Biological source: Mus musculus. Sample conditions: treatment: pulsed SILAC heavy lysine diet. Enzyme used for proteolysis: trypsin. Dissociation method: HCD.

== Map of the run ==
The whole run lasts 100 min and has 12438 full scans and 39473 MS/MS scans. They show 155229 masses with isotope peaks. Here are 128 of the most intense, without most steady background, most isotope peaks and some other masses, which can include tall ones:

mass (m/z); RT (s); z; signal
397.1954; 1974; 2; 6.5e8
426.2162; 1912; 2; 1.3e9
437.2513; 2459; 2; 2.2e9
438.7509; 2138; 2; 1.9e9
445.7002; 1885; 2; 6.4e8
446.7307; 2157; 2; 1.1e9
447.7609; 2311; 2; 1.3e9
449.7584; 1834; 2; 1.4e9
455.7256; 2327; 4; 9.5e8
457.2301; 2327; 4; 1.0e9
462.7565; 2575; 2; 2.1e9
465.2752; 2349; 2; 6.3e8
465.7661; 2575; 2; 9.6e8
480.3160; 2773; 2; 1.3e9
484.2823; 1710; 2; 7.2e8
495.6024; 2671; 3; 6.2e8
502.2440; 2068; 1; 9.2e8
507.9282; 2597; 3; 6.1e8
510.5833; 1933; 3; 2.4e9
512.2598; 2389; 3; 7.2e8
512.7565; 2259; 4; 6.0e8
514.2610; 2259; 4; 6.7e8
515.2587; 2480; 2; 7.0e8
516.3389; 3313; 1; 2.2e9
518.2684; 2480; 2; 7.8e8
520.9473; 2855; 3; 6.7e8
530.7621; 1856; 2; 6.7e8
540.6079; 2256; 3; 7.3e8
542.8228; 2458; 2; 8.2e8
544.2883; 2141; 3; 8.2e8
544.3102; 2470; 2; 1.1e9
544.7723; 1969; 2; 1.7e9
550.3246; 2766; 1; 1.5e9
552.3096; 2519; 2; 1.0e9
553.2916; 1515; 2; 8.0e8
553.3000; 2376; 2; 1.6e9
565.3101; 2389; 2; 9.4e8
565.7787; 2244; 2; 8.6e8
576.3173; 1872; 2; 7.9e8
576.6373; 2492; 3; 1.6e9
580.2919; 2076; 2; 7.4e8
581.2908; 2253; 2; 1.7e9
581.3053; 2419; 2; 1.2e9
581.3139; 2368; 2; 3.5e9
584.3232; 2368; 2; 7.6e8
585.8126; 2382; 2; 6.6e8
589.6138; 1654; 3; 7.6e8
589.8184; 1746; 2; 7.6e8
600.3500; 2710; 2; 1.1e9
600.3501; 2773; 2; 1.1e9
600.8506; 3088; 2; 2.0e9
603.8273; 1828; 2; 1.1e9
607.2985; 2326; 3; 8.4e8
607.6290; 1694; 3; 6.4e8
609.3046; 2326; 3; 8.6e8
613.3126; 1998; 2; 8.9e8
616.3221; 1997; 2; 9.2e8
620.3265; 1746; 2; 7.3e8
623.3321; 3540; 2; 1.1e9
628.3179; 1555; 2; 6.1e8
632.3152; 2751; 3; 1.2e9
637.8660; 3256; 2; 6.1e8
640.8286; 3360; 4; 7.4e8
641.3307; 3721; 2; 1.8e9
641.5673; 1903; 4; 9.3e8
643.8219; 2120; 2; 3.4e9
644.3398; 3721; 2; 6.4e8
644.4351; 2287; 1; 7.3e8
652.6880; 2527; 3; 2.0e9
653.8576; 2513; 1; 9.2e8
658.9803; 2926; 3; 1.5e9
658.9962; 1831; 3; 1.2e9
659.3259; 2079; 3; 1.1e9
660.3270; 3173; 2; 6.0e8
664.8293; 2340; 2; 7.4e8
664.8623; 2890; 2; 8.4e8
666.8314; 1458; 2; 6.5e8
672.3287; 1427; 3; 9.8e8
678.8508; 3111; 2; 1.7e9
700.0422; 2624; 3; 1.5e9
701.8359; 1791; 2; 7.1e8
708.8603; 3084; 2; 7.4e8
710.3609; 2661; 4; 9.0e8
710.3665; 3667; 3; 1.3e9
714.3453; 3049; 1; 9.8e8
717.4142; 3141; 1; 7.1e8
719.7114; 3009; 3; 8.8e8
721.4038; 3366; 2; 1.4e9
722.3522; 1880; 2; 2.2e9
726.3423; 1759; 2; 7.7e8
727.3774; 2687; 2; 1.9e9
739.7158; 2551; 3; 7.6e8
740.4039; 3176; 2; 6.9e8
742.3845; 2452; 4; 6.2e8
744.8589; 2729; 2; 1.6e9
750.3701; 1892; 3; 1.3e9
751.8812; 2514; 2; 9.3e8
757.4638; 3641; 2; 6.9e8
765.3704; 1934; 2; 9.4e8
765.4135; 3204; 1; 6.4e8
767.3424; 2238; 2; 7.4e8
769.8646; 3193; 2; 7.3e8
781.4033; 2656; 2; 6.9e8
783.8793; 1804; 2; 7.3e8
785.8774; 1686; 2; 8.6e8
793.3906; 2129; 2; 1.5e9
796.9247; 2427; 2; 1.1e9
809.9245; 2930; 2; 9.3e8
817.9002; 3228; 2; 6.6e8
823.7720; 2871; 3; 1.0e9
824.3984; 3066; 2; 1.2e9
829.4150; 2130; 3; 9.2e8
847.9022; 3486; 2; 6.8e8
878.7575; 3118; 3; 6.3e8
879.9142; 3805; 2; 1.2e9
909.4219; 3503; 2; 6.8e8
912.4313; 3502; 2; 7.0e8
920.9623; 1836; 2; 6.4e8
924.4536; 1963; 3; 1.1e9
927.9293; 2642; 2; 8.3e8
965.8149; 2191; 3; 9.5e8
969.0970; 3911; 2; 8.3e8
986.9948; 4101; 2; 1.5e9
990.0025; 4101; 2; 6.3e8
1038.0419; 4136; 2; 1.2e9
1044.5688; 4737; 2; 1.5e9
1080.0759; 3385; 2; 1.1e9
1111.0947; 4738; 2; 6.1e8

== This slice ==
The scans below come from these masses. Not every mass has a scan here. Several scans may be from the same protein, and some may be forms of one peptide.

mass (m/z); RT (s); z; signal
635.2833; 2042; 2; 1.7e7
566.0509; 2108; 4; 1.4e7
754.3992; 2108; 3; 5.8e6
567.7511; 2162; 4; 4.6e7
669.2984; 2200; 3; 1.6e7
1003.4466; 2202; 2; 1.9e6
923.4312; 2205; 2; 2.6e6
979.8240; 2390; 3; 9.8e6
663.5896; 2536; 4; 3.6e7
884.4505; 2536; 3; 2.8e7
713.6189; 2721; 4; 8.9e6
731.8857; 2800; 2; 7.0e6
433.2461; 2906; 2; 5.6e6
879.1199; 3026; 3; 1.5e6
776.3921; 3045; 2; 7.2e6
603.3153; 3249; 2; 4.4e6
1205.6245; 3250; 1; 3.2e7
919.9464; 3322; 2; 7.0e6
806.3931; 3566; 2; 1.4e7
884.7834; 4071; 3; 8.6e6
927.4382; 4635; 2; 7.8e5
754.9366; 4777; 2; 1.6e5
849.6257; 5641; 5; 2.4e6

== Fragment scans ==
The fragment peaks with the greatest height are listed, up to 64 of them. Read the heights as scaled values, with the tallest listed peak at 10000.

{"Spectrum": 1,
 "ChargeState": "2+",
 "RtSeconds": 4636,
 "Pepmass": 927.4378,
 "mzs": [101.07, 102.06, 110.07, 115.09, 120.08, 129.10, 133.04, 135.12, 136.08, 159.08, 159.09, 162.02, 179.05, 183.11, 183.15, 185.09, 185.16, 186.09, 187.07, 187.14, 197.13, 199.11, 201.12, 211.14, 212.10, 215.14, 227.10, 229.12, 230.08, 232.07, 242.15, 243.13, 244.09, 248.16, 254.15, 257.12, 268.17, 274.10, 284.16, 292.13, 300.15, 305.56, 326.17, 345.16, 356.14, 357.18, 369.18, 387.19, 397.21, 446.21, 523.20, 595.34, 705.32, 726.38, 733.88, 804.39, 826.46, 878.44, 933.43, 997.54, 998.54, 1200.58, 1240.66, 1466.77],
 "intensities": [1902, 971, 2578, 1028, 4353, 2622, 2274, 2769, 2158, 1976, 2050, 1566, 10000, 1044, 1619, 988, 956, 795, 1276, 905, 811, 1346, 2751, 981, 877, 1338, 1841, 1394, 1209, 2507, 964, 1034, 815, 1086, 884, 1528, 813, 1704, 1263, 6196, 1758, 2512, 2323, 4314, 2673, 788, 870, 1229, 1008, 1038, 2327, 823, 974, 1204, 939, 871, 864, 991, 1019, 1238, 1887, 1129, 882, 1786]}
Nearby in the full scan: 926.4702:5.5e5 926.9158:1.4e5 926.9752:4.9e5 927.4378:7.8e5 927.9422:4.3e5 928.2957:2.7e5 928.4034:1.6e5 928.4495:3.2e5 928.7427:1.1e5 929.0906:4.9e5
Putative peptide: AGQYDGLVELATIC[Carbamidomethyl]ALC[Carbamidomethyl] (fairly confident)
Source protein: Sarcoplasmic/endoplasmic reticulum calcium ATPase 1 (Atp2a1, Q8R429)
What each peak is: 179.05 -> y1; 292.13 -> y2; 345.16 -> y3-H2O; 523.20 -> y4; 133.04 -> immonium C(cam); 136.08 -> immonium Y; 101.07 -> a2; 257.12 -> b3; 1200.58 -> b12-H2O; 446.21 -> int. ATIC[Carbamidomethyl]; 933.43 -> b9; 705.32 -> b7; 102.06 -> immonium E; 804.39 -> b8

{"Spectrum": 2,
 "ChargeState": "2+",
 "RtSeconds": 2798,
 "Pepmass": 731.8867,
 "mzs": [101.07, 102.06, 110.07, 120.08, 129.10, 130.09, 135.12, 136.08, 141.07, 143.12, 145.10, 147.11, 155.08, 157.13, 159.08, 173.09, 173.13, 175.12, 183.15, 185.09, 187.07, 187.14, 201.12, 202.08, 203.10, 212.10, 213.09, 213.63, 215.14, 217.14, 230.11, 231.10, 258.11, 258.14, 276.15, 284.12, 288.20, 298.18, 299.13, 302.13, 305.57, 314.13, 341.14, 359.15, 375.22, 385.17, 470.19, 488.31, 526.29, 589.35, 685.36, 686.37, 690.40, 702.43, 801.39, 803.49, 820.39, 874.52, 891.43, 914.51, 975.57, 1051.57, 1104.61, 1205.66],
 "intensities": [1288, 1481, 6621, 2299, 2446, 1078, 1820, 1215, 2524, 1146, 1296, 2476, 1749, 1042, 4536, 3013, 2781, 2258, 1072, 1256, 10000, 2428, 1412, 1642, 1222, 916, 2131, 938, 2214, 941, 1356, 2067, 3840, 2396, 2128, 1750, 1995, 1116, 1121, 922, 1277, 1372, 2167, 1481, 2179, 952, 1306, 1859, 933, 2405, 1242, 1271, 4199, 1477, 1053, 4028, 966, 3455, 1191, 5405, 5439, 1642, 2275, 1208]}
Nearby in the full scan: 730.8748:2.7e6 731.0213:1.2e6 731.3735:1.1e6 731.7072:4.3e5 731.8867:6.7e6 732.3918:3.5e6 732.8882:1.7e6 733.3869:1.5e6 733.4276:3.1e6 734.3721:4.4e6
Putative peptide: GEATETALTTLVEK (confident)
Source protein: Sarcoplasmic/endoplasmic reticulum calcium ATPase 1 (Atp2a1, Q8R429)
What each peak is: 187.07 -> b2; 975.57 -> y9; 159.08 -> a2; 690.40 -> y6; 803.49 -> y7; 258.11 -> b3; 874.52 -> y8; 173.09 -> int. AT; 147.11 -> y1; 129.10 -> y1-H2O; 187.14 -> int. LT-CO; 589.35 -> y5; 258.14 -> y2-H2O; 1104.61 -> y10; 215.14 -> int. LT; 375.22 -> y3; 341.14 -> b4-H2O; 213.09 -> int. TE-H2O; 276.15 -> y2; 231.10 -> int. TE; 488.31 -> y4; 284.12 -> int. EAT-H2O; 155.08 -> int. AT-H2O; 102.06 -> immonium E; 359.15 -> b4; 230.11 -> a3; 470.19 -> b5-H2O; 145.10 -> int. AT-CO; 185.09 -> int. TT-H2O; 203.10 -> int. TT; 1205.66 -> y11; 130.09 -> y1-NH3; 302.13 -> int. EAT

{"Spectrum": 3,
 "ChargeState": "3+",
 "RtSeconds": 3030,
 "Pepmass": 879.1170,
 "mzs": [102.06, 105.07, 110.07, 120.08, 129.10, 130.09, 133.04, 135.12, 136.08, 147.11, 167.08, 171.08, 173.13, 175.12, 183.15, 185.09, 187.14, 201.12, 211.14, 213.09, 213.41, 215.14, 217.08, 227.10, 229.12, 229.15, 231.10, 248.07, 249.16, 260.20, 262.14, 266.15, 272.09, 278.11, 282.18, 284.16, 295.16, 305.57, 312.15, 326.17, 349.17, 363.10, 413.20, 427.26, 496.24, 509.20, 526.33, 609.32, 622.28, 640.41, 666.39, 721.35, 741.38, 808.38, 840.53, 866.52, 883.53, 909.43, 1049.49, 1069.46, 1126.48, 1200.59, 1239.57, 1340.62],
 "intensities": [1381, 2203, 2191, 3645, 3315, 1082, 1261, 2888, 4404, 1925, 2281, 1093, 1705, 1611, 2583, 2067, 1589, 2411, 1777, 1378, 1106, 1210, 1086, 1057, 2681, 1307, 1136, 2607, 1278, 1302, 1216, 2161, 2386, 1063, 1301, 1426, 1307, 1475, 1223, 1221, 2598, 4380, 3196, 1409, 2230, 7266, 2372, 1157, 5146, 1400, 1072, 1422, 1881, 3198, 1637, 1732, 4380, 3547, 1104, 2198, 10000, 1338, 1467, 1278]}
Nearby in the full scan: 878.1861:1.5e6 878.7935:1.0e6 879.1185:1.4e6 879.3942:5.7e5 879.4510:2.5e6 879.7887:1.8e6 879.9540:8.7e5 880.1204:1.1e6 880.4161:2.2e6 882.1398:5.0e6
Putative peptide: KNAIVR[Deamidated]SLPSVETLGC[Carbamidomethyl]TSVIC[Carbamidomethyl]SDK (fairly confident)
Source protein: Sarcoplasmic/endoplasmic reticulum calcium ATPase 1 (Atp2a1, Q8R429) (or a close relative)
What each peak is: 1126.48 -> y10; 509.20 -> y4; 622.28 -> y5; 363.10 -> int. C[Carbamidomethyl]SD; 883.53 -> b8; 909.43 -> y8; 129.10 -> y1-H2O; 808.38 -> y7; 413.20 -> int. PSVE; 349.17 -> y3; 526.33 -> b5; 1069.46 -> y9; 266.15 -> int. PSV-H2O; 147.11 -> y1; 1239.57 -> y11; 284.16 -> int. PSV; 721.35 -> y6; 427.26 -> b4; 102.06 -> immonium E; 1340.62 -> y12; 133.04 -> immonium C(cam); 262.14 -> y2; 130.09 -> y1-NH3; 666.39 -> b6-NH3

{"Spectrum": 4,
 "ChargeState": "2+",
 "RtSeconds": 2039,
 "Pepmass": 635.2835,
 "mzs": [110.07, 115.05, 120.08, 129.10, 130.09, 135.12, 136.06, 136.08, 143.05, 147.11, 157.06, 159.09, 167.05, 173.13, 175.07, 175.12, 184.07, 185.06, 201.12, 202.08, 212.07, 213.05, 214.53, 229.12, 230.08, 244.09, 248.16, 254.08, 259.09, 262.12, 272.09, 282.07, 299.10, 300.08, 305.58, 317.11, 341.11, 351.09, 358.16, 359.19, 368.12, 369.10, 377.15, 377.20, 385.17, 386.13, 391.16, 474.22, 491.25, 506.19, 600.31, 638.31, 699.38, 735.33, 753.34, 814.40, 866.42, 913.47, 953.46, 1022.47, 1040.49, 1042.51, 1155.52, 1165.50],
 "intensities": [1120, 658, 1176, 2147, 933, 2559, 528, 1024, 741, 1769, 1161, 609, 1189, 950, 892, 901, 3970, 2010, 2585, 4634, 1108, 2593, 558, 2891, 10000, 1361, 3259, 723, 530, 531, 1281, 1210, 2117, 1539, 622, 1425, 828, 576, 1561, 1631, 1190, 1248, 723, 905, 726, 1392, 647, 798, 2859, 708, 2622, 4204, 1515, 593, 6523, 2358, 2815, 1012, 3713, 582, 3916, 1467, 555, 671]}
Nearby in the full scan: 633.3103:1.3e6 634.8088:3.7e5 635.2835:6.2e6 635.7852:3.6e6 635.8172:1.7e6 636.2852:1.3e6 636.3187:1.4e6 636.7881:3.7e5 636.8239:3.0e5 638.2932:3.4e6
Putative peptide: NDSSLDFNETK (confident)
Source protein: Sarcoplasmic/endoplasmic reticulum calcium ATPase 1 (Atp2a1, Q8R429)
What each peak is: 230.08 -> b2; 753.34 -> y6; 202.08 -> a2; 638.31 -> y5; 1040.49 -> y9; 953.46 -> y8; 248.16 -> y2; 229.12 -> int. LD; 491.25 -> y4; 866.42 -> y7; 213.05 -> b2-NH3; 201.12 -> int. SL; 129.10 -> y1-H2O; 299.10 -> b3-H2O; 147.11 -> y1; 359.19 -> y3-H2O; 300.08 -> b3-NH3; 317.11 -> b3; 386.13 -> b4-H2O; 244.09 -> int. NE; 120.08 -> immonium F; 157.06 -> int. SS-H2O; 212.07 -> b2-H2O; 173.13 -> int. SL-CO; 130.09 -> y1-NH3; 377.20 -> y3; 175.07 -> int. SS; 474.22 -> y4-NH3; 377.15 -> int. DFN; 506.19 -> int. DFNE; 391.16 -> int. FNE; 735.33 -> y6-H2O; 1022.47 -> y9-H2O; 1155.52 -> y10; 262.12 -> int. FN

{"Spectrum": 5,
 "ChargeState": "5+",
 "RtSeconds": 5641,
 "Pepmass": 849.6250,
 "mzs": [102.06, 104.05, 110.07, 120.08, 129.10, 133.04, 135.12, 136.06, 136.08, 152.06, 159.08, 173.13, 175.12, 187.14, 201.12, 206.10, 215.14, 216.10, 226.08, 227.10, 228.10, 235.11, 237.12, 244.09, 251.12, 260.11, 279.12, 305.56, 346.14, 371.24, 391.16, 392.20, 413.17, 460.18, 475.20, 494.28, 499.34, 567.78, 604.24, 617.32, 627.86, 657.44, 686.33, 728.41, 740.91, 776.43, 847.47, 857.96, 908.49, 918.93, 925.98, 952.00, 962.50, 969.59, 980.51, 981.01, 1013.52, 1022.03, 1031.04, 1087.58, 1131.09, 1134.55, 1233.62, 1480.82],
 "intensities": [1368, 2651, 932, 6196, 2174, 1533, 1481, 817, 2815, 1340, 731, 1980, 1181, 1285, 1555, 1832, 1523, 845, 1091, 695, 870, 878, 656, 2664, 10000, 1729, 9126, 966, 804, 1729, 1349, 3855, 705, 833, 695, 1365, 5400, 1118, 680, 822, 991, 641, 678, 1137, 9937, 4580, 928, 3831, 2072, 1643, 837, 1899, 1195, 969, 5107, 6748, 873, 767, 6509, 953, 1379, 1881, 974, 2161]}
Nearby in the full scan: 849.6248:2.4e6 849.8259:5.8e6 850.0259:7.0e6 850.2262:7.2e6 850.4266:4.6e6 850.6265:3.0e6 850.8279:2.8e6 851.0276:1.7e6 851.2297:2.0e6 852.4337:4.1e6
Putative peptide: MFIIDKVDGDVC[Carbamidomethyl]SLNEFSITGSTYAPEGEVLKNDKPVR (confident)
Source protein: Sarcoplasmic/endoplasmic reticulum calcium ATPase 1 (Atp2a1, Q8R429)
What each peak is: 251.12 -> a2; 740.91 -> y13++; 279.12 -> b2; 981.01 -> y18++ M+1; 1031.04 -> y19++; 120.08 -> immonium F; 499.34 -> y4; 980.51 -> y18++; 776.43 -> y14++; 392.20 -> b3; 857.96 -> y15++; 136.08 -> immonium Y; 244.09 -> int. NE; 104.05 -> immonium M; 1480.82 -> y13; 908.49 -> y16++; 173.13 -> int. SL-CO; 952.00 -> y17++; 1134.55 -> b10; 260.11 -> int. VC[Carbamidomethyl]; 371.24 -> y3; 918.93 -> b16++; 201.12 -> int. SL; 133.04 -> immonium C(cam); 215.14 -> int. IT; 1131.09 -> y21++; 102.06 -> immonium E; 494.28 -> y13+++; 391.16 -> int. NEF; 187.14 -> int. IT-CO; 962.50 -> b8; 175.12 -> y1; 728.41 -> y6; 567.78 -> b10++; 226.08 -> int. NE-H2O; 627.86 -> y11++; 1233.62 -> b11; 969.59 -> y8; 1087.58 -> y20++; 847.47 -> b7; 235.11 -> int. FS; 216.10 -> int. NE-CO; 617.32 -> b11++; 1022.03 -> y19-H2O++; 159.08 -> int. TG; 413.17 -> int. PEGE; 227.10 -> int. PE; 475.20 -> int. C[Carbamidomethyl]SLN

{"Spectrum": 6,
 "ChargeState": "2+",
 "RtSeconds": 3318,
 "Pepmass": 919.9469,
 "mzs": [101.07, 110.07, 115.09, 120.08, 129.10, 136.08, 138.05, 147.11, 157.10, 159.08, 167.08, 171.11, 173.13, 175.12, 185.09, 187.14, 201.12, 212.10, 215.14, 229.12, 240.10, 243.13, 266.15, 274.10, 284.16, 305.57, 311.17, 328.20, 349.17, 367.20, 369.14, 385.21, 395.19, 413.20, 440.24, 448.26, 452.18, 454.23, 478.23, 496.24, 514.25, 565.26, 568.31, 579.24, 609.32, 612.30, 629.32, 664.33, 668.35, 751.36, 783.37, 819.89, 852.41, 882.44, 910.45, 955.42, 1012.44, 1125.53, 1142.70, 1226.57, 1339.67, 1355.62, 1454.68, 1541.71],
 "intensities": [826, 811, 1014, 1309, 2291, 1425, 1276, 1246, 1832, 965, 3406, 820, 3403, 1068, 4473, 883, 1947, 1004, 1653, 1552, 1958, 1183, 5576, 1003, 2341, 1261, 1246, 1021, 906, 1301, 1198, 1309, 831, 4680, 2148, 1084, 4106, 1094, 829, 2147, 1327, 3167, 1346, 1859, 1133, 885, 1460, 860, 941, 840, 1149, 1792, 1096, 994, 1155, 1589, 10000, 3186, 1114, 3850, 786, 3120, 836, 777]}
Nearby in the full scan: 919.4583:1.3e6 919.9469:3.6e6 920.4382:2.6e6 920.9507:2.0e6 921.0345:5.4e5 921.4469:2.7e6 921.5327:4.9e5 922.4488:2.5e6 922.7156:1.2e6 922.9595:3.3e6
Putative peptide: SLPSVETLGCTSVICSDK (confident)
Source protein: Sarcoplasmic/endoplasmic reticulum calcium ATPase 1 (Atp2a1, Q8R429) (or a close relative)
What each peak is: 1012.44 -> y10; 266.15 -> int. PSV-H2O; 413.20 -> int. PSVE; 452.18 -> y4; 1226.57 -> y12; 173.13 -> a2; 1125.53 -> y11; 565.26 -> y5; 1355.62 -> y13; 284.16 -> int. PSV; 129.10 -> y1-H2O; 201.12 -> b2; 819.89 -> y16++; 955.42 -> y9; 514.25 -> int. PSVET; 385.21 -> b4; 367.20 -> b4-H2O; 147.11 -> y1; 852.41 -> y8; 349.17 -> y3; 664.33 -> y6; 751.36 -> y7; 1454.68 -> y14; 1541.71 -> y15

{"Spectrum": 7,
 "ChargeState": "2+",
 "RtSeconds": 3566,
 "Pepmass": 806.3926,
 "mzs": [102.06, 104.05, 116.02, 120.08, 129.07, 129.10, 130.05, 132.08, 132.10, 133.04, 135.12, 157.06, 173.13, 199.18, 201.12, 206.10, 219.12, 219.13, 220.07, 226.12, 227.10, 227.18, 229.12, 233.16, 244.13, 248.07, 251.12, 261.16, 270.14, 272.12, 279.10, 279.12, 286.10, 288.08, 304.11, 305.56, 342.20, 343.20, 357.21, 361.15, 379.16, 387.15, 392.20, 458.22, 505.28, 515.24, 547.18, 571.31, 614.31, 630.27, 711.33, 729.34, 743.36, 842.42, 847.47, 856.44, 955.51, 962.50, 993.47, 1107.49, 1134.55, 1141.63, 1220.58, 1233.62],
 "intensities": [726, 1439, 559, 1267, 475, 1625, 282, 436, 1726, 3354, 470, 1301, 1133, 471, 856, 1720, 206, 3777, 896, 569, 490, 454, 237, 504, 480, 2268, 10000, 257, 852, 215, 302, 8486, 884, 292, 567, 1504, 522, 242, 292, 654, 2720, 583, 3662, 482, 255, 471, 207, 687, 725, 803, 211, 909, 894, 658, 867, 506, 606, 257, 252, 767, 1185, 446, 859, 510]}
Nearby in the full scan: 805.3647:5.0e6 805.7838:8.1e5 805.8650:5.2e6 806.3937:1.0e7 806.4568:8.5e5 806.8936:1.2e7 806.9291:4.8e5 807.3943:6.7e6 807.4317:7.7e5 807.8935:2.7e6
Against scan 5, this peptide measures about 2632.32 Da lighter. Shared peaks include that scan's b2, b3, b7, b8, b10 and b11.
Putative peptide: MFIIDKVDGDVC[Carbamidomethyl]SL (confident)
Source protein: Sarcoplasmic/endoplasmic reticulum calcium ATPase 1 (Atp2a1, Q8R429)
What each peak is: 251.12 -> a2; 279.12 -> b2; 219.13 -> y2; 392.20 -> b3; 133.04 -> immonium C(cam); 379.16 -> y3; 248.07 -> int. C[Carbamidomethyl]S; 132.10 -> y1; 104.05 -> immonium M; 120.08 -> immonium F; 1134.55 -> b10; 220.07 -> int. C[Carbamidomethyl]S-CO; 847.47 -> b7; 1220.58 -> y11; 201.12 -> y2-H2O; 1107.49 -> y10; 361.15 -> y3-H2O; 387.15 -> int. VDGD; 342.20 -> int. IID; 1233.62 -> b11; 233.16 -> int. FI-CO; 458.22 -> int. DKVD; 244.13 -> int. DK; 199.18 -> int. II-CO; 227.18 -> int. II; 288.08 -> int. DGD; 357.21 -> int. IDK; 261.16 -> int. FI; 962.50 -> b8; 505.28 -> b4; 343.20 -> int. DKV; 229.12 -> int. ID; 272.12 -> int. VDG

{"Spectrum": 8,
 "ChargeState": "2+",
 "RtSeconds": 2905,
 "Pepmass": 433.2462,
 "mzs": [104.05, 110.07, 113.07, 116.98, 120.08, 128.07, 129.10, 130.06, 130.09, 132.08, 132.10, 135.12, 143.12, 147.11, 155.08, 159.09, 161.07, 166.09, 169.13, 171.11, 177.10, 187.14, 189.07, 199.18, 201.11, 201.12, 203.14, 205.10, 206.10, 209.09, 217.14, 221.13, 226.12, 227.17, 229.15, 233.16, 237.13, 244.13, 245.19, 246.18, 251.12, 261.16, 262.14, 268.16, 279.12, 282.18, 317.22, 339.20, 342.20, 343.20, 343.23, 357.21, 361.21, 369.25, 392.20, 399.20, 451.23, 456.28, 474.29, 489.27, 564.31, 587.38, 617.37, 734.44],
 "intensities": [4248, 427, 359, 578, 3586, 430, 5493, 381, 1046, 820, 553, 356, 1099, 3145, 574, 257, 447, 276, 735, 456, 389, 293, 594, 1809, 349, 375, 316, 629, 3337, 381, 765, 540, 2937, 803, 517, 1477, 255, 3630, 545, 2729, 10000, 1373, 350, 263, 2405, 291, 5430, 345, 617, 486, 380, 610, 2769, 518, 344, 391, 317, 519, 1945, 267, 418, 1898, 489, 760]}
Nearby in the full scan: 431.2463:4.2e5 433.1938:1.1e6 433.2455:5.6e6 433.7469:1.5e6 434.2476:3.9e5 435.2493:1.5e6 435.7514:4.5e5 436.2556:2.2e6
Putative peptide: MFIIDKV (tentative); MFILDKV (tentative)
Mass alone cannot separate the I and L versions.
Source protein: Sarcoplasmic/endoplasmic reticulum calcium ATPase 1 (Atp2a1, Q8R429) (or a close relative)
What each peak is for the first candidate: 251.12 -> a2; 104.05 -> immonium M; 120.08 -> immonium F; 361.21 -> y3; 246.18 -> y2; 279.12 -> b2; 474.29 -> y4; 587.38 -> y5; 734.44 -> y6; 342.20 -> int. IID; 357.21 -> int. IDK; 456.28 -> y4-H2O; 229.15 -> y2-NH3; 343.20 -> y3-H2O; 392.20 -> b3; 489.27 -> int. FIID

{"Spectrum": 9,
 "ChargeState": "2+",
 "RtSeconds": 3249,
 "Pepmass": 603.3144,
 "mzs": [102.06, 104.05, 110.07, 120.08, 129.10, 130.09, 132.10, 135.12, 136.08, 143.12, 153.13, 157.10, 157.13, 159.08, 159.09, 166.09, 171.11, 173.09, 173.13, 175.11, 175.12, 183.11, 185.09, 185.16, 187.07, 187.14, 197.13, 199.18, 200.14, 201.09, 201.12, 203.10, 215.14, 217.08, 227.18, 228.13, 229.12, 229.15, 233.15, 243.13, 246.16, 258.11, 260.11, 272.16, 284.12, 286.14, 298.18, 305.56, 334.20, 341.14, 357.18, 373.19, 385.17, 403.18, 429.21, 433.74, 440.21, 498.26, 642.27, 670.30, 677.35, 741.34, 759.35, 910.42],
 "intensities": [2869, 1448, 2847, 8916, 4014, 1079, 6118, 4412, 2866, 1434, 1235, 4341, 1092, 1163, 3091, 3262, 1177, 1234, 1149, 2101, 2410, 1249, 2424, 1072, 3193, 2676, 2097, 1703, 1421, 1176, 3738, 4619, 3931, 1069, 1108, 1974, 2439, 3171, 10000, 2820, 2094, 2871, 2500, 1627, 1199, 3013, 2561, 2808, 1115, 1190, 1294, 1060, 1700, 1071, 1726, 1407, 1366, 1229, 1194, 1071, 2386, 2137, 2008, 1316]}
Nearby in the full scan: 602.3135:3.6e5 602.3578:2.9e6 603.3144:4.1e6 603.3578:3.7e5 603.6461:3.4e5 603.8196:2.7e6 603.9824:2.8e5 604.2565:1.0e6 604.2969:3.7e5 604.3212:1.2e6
Putative peptide: VGEATETALTTL (confident)
Source protein: Sarcoplasmic/endoplasmic reticulum calcium ATPase 1 (Atp2a1, Q8R429)
What each peak is: 233.15 -> y2; 132.10 -> y1; 157.10 -> b2; 129.10 -> a2; 215.14 -> y2-H2O; 286.14 -> b3; 258.11 -> int. GEA; 102.06 -> immonium E; 741.34 -> b8-H2O; 759.35 -> b8; 440.21 -> b5-H2O; 357.18 -> b4; 334.20 -> y3; 670.30 -> b7-H2O; 403.18 -> int. ATET

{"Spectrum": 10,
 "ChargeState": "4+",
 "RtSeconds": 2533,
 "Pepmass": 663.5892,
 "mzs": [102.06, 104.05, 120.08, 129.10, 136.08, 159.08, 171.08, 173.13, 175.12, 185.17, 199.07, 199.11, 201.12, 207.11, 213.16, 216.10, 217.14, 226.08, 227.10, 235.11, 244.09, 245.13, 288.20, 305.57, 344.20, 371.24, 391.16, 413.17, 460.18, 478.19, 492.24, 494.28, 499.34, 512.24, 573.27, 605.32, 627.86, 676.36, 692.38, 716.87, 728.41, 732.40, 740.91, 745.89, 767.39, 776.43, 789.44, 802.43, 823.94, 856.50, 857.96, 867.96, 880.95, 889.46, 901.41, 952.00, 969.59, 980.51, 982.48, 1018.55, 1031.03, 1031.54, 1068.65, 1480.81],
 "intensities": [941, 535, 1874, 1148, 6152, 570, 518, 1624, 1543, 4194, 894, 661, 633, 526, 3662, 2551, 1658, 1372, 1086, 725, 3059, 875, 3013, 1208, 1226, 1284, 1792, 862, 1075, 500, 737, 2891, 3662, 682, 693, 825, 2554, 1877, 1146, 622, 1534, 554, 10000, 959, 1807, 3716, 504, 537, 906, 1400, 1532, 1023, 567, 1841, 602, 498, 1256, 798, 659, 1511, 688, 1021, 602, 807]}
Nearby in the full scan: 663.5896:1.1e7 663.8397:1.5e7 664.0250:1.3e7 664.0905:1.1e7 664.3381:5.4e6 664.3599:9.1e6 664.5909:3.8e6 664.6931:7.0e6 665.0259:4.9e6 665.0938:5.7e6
Compared with scan 5, this peptide measures about 1592.76 Da lighter. The peaks in common include that scan's y13, y13++, y13+++, y14++, y15++, y17++, y18++ and y19++.
Putative peptide: NEFSITGSTYAPEGEVLKNDKPVR (confident)
Source protein: Sarcoplasmic/endoplasmic reticulum calcium ATPase 1 (Atp2a1, Q8R429)
What each peak is: 740.91 -> y13++; 136.08 -> immonium Y; 185.17 -> int. VL-CO; 776.43 -> y14++; 213.16 -> int. VL; 499.34 -> y4; 244.09 -> b2; 494.28 -> y13+++; 627.86 -> y11++; 216.10 -> a2; 120.08 -> immonium F; 391.16 -> b3; 173.13 -> int. SI-CO; 175.12 -> y1; 728.41 -> y6; 857.96 -> y15++; 856.50 -> y7; 226.08 -> b2-H2O; 371.24 -> y3; 969.59 -> y8; 692.38 -> y12++; 227.10 -> int. PE; 460.18 -> b4-H2O; 1031.54 -> y19++ M+1; 102.06 -> immonium E; 413.17 -> int. PEGE; 1480.81 -> y13; 980.51 -> y18++; 235.11 -> int. FS; 573.27 -> b5-H2O; 1031.03 -> y19++; 512.24 -> int. PEGEV; 199.11 -> int. PE-CO; 201.12 -> int. SI; 1068.65 -> y9; 159.08 -> int. TG; 732.40 -> y13-NH3++; 207.11 -> int. FS-CO; 478.19 -> b4; 952.00 -> y17++

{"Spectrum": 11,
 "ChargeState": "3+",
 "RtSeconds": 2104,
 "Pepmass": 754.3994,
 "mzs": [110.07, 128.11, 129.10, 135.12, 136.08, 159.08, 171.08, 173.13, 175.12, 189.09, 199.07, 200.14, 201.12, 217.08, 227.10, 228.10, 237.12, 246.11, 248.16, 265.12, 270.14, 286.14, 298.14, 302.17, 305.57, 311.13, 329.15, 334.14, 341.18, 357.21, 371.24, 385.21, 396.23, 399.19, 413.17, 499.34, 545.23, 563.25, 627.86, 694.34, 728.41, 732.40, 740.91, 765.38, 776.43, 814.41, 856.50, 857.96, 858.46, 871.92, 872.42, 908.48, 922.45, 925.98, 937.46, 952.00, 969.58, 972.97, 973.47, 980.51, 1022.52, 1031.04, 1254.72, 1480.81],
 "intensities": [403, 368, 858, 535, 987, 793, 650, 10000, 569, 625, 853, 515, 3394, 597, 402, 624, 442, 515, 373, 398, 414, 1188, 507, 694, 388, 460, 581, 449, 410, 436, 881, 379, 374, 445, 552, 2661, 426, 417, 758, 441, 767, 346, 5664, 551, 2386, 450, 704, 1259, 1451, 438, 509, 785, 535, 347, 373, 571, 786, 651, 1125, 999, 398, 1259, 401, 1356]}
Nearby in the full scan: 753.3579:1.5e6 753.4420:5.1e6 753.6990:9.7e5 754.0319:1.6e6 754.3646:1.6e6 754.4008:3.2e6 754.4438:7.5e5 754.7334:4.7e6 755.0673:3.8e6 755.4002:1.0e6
Against scan 10, the neutral mass is about 390.15 Da lighter. Shared peaks include that scan's y11++, y13, y13++, y14++, y15++, y17++, y18++ and y19++.
Putative peptide: SITGSTYAPEGEVLKNDKPVR (confident)
Source protein: Sarcoplasmic/endoplasmic reticulum calcium ATPase 1 (Atp2a1, Q8R429)
What each peak is: 173.13 -> a2; 740.91 -> y13++; 201.12 -> b2; 499.34 -> y4; 776.43 -> y14++; 858.46 -> y15++ M+1; 1480.81 -> y13; 857.96 -> y15++; 1031.04 -> y19++; 286.14 -> int. GEV; 980.51 -> y18++; 136.08 -> immonium Y; 371.24 -> y3; 159.08 -> int. TG; 969.58 -> y8; 908.48 -> y16++; 728.41 -> y6; 627.86 -> y11++; 856.50 -> y7; 302.17 -> b3; 171.08 -> int. ST-H2O; 189.09 -> int. ST; 228.10 -> int. TGS-H2O; 952.00 -> y17++; 175.12 -> y1; 413.17 -> int. PEGE; 246.11 -> int. TGS; 298.14 -> int. APE; 237.12 -> int. TY-CO; 341.18 -> b4-H2O; 227.10 -> int. PE; 1254.72 -> y11; 265.12 -> int. TY; 1022.52 -> y19-NH3++; 937.46 -> b18-NH3++; 732.40 -> y13-NH3++

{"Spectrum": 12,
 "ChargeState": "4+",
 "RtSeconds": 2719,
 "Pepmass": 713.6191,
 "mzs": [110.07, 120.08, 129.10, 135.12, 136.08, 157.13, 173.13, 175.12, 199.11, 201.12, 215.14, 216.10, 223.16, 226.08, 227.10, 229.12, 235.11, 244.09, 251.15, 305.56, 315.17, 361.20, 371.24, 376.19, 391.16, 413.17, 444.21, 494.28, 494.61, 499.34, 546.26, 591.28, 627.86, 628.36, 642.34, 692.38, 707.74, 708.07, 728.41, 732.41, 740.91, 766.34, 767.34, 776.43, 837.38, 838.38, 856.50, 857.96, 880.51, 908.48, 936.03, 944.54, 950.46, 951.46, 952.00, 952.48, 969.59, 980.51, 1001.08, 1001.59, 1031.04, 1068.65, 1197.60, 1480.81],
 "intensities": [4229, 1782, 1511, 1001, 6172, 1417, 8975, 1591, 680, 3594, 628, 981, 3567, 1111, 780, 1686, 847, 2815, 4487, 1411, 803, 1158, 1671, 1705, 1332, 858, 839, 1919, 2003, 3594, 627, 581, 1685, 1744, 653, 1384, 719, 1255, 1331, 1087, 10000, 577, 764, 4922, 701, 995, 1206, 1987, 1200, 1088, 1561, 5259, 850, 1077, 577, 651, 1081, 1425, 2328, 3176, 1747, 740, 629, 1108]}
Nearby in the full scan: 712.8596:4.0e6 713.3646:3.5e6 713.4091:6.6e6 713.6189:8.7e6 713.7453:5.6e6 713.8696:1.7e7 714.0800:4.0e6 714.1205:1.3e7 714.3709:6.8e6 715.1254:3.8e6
Against scan 10, the neutral mass is about 200.12 Da heavier. Recurring here: scan 10's y13, y13++, y13+++, y14++, y15++, y17++, y18++ and y19++. Shifted by that mass: that scan's b2 to 444.21 (b4 here), b3 to 591.28 (b5 here).
Putative peptide: SLNEFSITGSTYAPEGEVLKNDKPVR (confident)
Source protein: Sarcoplasmic/endoplasmic reticulum calcium ATPase 1 (Atp2a1, Q8R429)
What each peak is: 740.91 -> y13++; 173.13 -> a2; 136.08 -> immonium Y; 776.43 -> y14++; 201.12 -> b2; 499.34 -> y4; 244.09 -> int. NE; 494.61 -> y13+++ M+1; 857.96 -> y15++; 494.28 -> y13+++; 120.08 -> immonium F; 1031.04 -> y19++; 628.36 -> y11++ M+1; 229.12 -> int. EV; 627.86 -> y11++; 371.24 -> y3; 175.12 -> y1; 980.51 -> y18++; 692.38 -> y12++; 391.16 -> int. NEF; 728.41 -> y6; 856.50 -> y7; 226.08 -> int. NE-H2O; 1480.81 -> y13; 908.48 -> y16++; 969.59 -> y8; 216.10 -> int. NE-CO; 413.17 -> int. PEGE; 235.11 -> int. FS; 444.21 -> b4; 315.17 -> b3; 227.10 -> int. PE; 1068.65 -> y9; 199.11 -> int. PE-CO; 215.14 -> int. IT; 591.28 -> b5; 952.00 -> y17++

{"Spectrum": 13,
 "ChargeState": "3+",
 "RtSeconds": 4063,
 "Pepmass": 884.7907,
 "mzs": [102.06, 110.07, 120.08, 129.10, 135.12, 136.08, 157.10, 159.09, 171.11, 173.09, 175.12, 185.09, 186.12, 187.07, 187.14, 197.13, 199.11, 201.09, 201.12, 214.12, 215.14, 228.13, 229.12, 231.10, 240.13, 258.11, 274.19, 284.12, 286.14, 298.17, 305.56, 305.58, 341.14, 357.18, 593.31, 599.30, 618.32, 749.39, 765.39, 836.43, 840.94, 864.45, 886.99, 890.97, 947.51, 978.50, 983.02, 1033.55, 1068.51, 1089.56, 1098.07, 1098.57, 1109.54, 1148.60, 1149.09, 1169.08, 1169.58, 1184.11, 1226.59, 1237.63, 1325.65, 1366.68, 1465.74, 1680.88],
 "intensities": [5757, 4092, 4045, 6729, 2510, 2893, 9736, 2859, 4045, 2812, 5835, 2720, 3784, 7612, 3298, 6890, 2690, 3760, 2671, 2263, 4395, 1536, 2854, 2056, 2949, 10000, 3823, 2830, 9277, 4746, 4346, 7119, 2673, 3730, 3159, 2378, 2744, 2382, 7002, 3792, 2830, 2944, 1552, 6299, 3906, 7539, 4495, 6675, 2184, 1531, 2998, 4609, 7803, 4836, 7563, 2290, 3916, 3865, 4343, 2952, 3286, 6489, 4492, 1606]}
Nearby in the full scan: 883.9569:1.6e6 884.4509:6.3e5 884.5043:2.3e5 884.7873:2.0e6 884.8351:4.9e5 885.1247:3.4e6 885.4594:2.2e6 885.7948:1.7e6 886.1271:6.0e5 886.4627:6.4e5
Compared with scan 9, the neutral mass is about 1446.74 Da heavier. Recurring here: scan 9's b2, b3 and b4.
Putative peptide: VGEATETALTTLVEKMNVFNTEVR (confident)
Source protein: Sarcoplasmic/endoplasmic reticulum calcium ATPase 1 (Atp2a1, Q8R429)
What each peak is: 258.11 -> int. GEA; 157.10 -> b2; 286.14 -> b3; 1109.54 -> y9; 187.07 -> int. GE; 1149.09 -> y20++ M+1; 978.50 -> y8; 765.39 -> y6; 197.13 -> int. LT-H2O; 129.10 -> a2; 1033.55 -> y18++; 1366.68 -> y11; 890.97 -> y15++; 175.12 -> y1; 102.06 -> immonium E; 1148.60 -> y20++; 1098.57 -> y19++ M+1; 983.02 -> y17++; 1465.74 -> y12; 215.14 -> int. LT; 120.08 -> immonium F; 947.51 -> y16++; 1184.11 -> y21++; 274.19 -> y2; 186.12 -> int. NV-CO; 201.09 -> int. EA; 357.18 -> b4; 187.14 -> int. LT-CO; 1098.07 -> y19++; 1237.63 -> y10; 864.45 -> y7; 229.12 -> int. VE; 173.09 -> int. AT; 618.32 -> y5; 201.12 -> int. VE-CO; 214.12 -> int. NV; 231.10 -> int. TE; 1089.56 -> y19-NH3++

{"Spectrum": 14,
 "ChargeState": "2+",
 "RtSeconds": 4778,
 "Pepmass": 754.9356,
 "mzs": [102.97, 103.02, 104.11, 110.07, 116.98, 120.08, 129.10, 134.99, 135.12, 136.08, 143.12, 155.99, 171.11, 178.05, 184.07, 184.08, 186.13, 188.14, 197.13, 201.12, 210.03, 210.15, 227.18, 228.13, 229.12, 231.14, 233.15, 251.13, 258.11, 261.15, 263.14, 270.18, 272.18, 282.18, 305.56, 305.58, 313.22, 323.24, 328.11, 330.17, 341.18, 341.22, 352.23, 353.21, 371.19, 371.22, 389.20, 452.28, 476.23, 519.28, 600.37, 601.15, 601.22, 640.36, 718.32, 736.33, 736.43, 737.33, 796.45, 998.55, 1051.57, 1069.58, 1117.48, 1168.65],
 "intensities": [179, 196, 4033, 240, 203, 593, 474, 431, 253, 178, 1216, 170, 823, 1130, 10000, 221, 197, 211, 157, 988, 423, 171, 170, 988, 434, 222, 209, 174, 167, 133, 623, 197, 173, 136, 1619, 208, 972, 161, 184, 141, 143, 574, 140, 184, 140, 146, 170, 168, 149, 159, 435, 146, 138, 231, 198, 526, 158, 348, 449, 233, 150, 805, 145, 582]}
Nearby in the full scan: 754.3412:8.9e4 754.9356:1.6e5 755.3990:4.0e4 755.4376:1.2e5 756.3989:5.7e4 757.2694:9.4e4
Putative peptide: AVGIVATTGVSTEIGK[Label:13C(6)] (confident)
Source protein: Sarcoplasmic/endoplasmic reticulum calcium ATPase 1 (Atp2a1, Q8R429)
What each peak is: 143.12 -> a2; 228.13 -> b3; 313.22 -> a4; 171.11 -> b2; 1069.58 -> y11; 1168.65 -> y12; 341.22 -> b4; 796.45 -> y8; 135.12 -> y1-H2O; 998.55 -> y10; 640.36 -> y6; 210.15 -> y2; 452.28 -> y4; 323.24 -> y3; 1051.57 -> y11-H2O

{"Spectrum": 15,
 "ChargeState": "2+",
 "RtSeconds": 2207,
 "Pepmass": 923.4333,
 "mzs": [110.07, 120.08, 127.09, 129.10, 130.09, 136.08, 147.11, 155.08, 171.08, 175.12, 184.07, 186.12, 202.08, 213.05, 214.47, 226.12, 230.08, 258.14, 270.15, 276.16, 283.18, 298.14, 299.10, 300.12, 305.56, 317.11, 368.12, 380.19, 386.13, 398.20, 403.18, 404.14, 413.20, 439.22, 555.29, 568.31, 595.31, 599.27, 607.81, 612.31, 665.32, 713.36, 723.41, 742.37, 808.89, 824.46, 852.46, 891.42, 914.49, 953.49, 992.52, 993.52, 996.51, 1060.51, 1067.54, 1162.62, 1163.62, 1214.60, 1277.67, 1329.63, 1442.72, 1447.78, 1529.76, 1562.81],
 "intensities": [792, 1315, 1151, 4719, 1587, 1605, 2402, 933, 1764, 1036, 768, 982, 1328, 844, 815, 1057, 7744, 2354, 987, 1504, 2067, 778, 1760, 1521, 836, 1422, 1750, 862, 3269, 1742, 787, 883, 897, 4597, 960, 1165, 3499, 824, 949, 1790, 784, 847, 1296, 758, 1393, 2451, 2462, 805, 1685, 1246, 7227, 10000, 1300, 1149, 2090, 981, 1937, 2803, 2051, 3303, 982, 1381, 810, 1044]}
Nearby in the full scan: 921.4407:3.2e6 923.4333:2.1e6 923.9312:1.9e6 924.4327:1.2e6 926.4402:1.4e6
Against scan 4, this peptide measures about 576.30 Da heavier. The peaks in common include scan 4's b2, b3 and y1. Moved by the same mass: that scan's y2 to 824.46 (y7 here), y3 to 953.49 (y8 here), y4 to 1067.54 (y9 here), y5 to 1214.60 (y10 here), y6 to 1329.63 (y11 here).
Putative peptide: NDSSLDFNETKGVYEK (confident)
Source protein: Sarcoplasmic/endoplasmic reticulum calcium ATPase 1 (Atp2a1, Q8R429)
What each peak is: 230.08 -> b2; 129.10 -> y1-H2O; 439.22 -> y3; 595.31 -> y5; 1329.63 -> y11; 386.13 -> b4-H2O; 1214.60 -> y10; 824.46 -> y7; 147.11 -> y1; 258.14 -> y2-H2O; 1067.54 -> y9; 299.10 -> b3-H2O; 136.08 -> immonium Y; 130.09 -> y1-NH3; 276.16 -> y2; 317.11 -> b3; 808.89 -> y14++; 202.08 -> a2; 120.08 -> immonium F; 723.41 -> y6; 953.49 -> y8; 186.12 -> int. KG; 1442.72 -> y12; 607.81 -> y10++; 404.14 -> b4; 213.05 -> b2-NH3; 1529.76 -> y13; 403.18 -> int. DSSL; 665.32 -> y11++

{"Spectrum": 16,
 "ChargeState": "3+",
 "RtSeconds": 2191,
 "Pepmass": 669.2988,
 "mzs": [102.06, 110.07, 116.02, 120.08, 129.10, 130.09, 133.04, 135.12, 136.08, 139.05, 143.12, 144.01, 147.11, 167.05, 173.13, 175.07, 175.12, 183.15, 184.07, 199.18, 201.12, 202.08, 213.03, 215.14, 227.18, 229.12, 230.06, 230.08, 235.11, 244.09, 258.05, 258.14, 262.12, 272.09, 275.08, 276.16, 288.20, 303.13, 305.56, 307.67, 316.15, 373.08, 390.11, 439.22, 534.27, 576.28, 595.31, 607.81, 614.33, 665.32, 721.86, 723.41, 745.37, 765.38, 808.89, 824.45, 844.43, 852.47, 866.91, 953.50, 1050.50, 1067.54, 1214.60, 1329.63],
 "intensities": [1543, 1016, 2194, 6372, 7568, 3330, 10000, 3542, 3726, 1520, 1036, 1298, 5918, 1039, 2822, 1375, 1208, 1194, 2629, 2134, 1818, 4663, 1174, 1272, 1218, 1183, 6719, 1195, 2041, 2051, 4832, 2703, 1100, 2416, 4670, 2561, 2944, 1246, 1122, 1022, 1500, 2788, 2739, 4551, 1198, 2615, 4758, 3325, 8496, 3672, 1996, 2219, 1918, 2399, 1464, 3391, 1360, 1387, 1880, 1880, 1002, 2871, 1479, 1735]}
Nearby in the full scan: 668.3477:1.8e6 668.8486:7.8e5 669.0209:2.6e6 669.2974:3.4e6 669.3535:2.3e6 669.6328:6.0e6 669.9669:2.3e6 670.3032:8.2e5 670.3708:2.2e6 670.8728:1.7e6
Compared with scan 15, the neutral mass is about 160.02 Da heavier. Shared peaks include scan 15's y7, y8, y9, y10, y10++, y11, y11++ and y14++. Moved by the same mass: that scan's b2 to 390.11 (b3 here).
Putative peptide: C[Carbamidomethyl]NDSSLDFNETKGVYEK (confident)
Source protein: Sarcoplasmic/endoplasmic reticulum calcium ATPase 1 (Atp2a1, Q8R429)
What each peak is: 133.04 -> a1; 129.10 -> y1-H2O; 120.08 -> immonium F; 147.11 -> y1; 258.05 -> b2-NH3; 595.31 -> y5; 275.08 -> b2; 202.08 -> int. ND-CO; 439.22 -> y3; 136.08 -> immonium Y; 665.32 -> y11++; 824.45 -> y7; 130.09 -> y1-NH3; 607.81 -> y10++; 1067.54 -> y9; 173.13 -> int. SL-CO; 373.08 -> b3-NH3; 390.11 -> b3; 258.14 -> y2-H2O; 276.16 -> y2; 765.38 -> y13++; 723.41 -> y6; 244.09 -> int. NE; 721.86 -> y12++; 953.50 -> y8; 201.12 -> int. SL; 1329.63 -> y11; 102.06 -> immonium E; 316.15 -> int. SLD; 1214.60 -> y10; 808.89 -> y14++; 175.07 -> int. SS; 534.27 -> y9++; 230.08 -> int. ND; 229.12 -> int. LD; 262.12 -> int. FN; 1050.50 -> y9-NH3

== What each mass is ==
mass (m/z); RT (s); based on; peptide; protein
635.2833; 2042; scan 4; NDSSLDFNETK; Atp2a1
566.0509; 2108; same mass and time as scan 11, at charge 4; SITGSTYAPEGEVLKNDKPVR; Atp2a1
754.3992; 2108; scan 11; SITGSTYAPEGEVLKNDKPVR; Atp2a1
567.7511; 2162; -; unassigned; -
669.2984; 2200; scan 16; C[Carbamidomethyl]NDSSLDFNETKGVYEK; Atp2a1
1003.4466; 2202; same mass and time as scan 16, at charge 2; C[Carbamidomethyl]NDSSLDFNETKGVYEK; Atp2a1
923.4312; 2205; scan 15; NDSSLDFNETKGVYEK; Atp2a1
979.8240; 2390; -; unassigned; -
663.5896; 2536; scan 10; NEFSITGSTYAPEGEVLKNDKPVR; Atp2a1
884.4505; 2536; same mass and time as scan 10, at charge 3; NEFSITGSTYAPEGEVLKNDKPVR; Atp2a1
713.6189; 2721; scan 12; SLNEFSITGSTYAPEGEVLKNDKPVR; Atp2a1
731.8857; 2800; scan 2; GEATETALTTLVEK; Atp2a1
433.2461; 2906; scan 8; MFIIDKV (I or L uncertain); Atp2a1 (or a close relative)
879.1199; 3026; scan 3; KNAIVR[Deamidated]SLPSVETLGC[Carbamidomethyl]TSVIC[Carbamidomethyl]SDK; Atp2a1 (or a close relative)
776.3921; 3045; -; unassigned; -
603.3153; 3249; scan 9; VGEATETALTTL; Atp2a1
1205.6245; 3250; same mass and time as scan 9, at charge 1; VGEATETALTTL; Atp2a1
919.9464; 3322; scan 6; SLPSVETLGCTSVICSDK; Atp2a1 (or a close relative)
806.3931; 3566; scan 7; MFIIDKVDGDVC[Carbamidomethyl]SL; Atp2a1
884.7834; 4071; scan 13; VGEATETALTTLVEKMNVFNTEVR; Atp2a1
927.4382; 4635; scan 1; AGQYDGLVELATIC[Carbamidomethyl]ALC[Carbamidomethyl]; Atp2a1
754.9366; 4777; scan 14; AVGIVATTGVSTEIGK[Label:13C(6)]; Atp2a1
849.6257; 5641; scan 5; MFIIDKVDGDVC[Carbamidomethyl]SLNEFSITGSTYAPEGEVLKNDKPVR; Atp2a1

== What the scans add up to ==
- Scans 1, 2, 3, 4, 5, 6, 7, 8, 9, 10, 11, 12, 13, 14, 15 and 16: 16 peptides of Sarcoplasmic/endoplasmic reticulum calcium ATPase 1 (Atp2a1, Q8R429). These scans cover residues 219-234, 329-352 and 366-460 of its 994 residues. 3 of the peptides could also come from a close relative.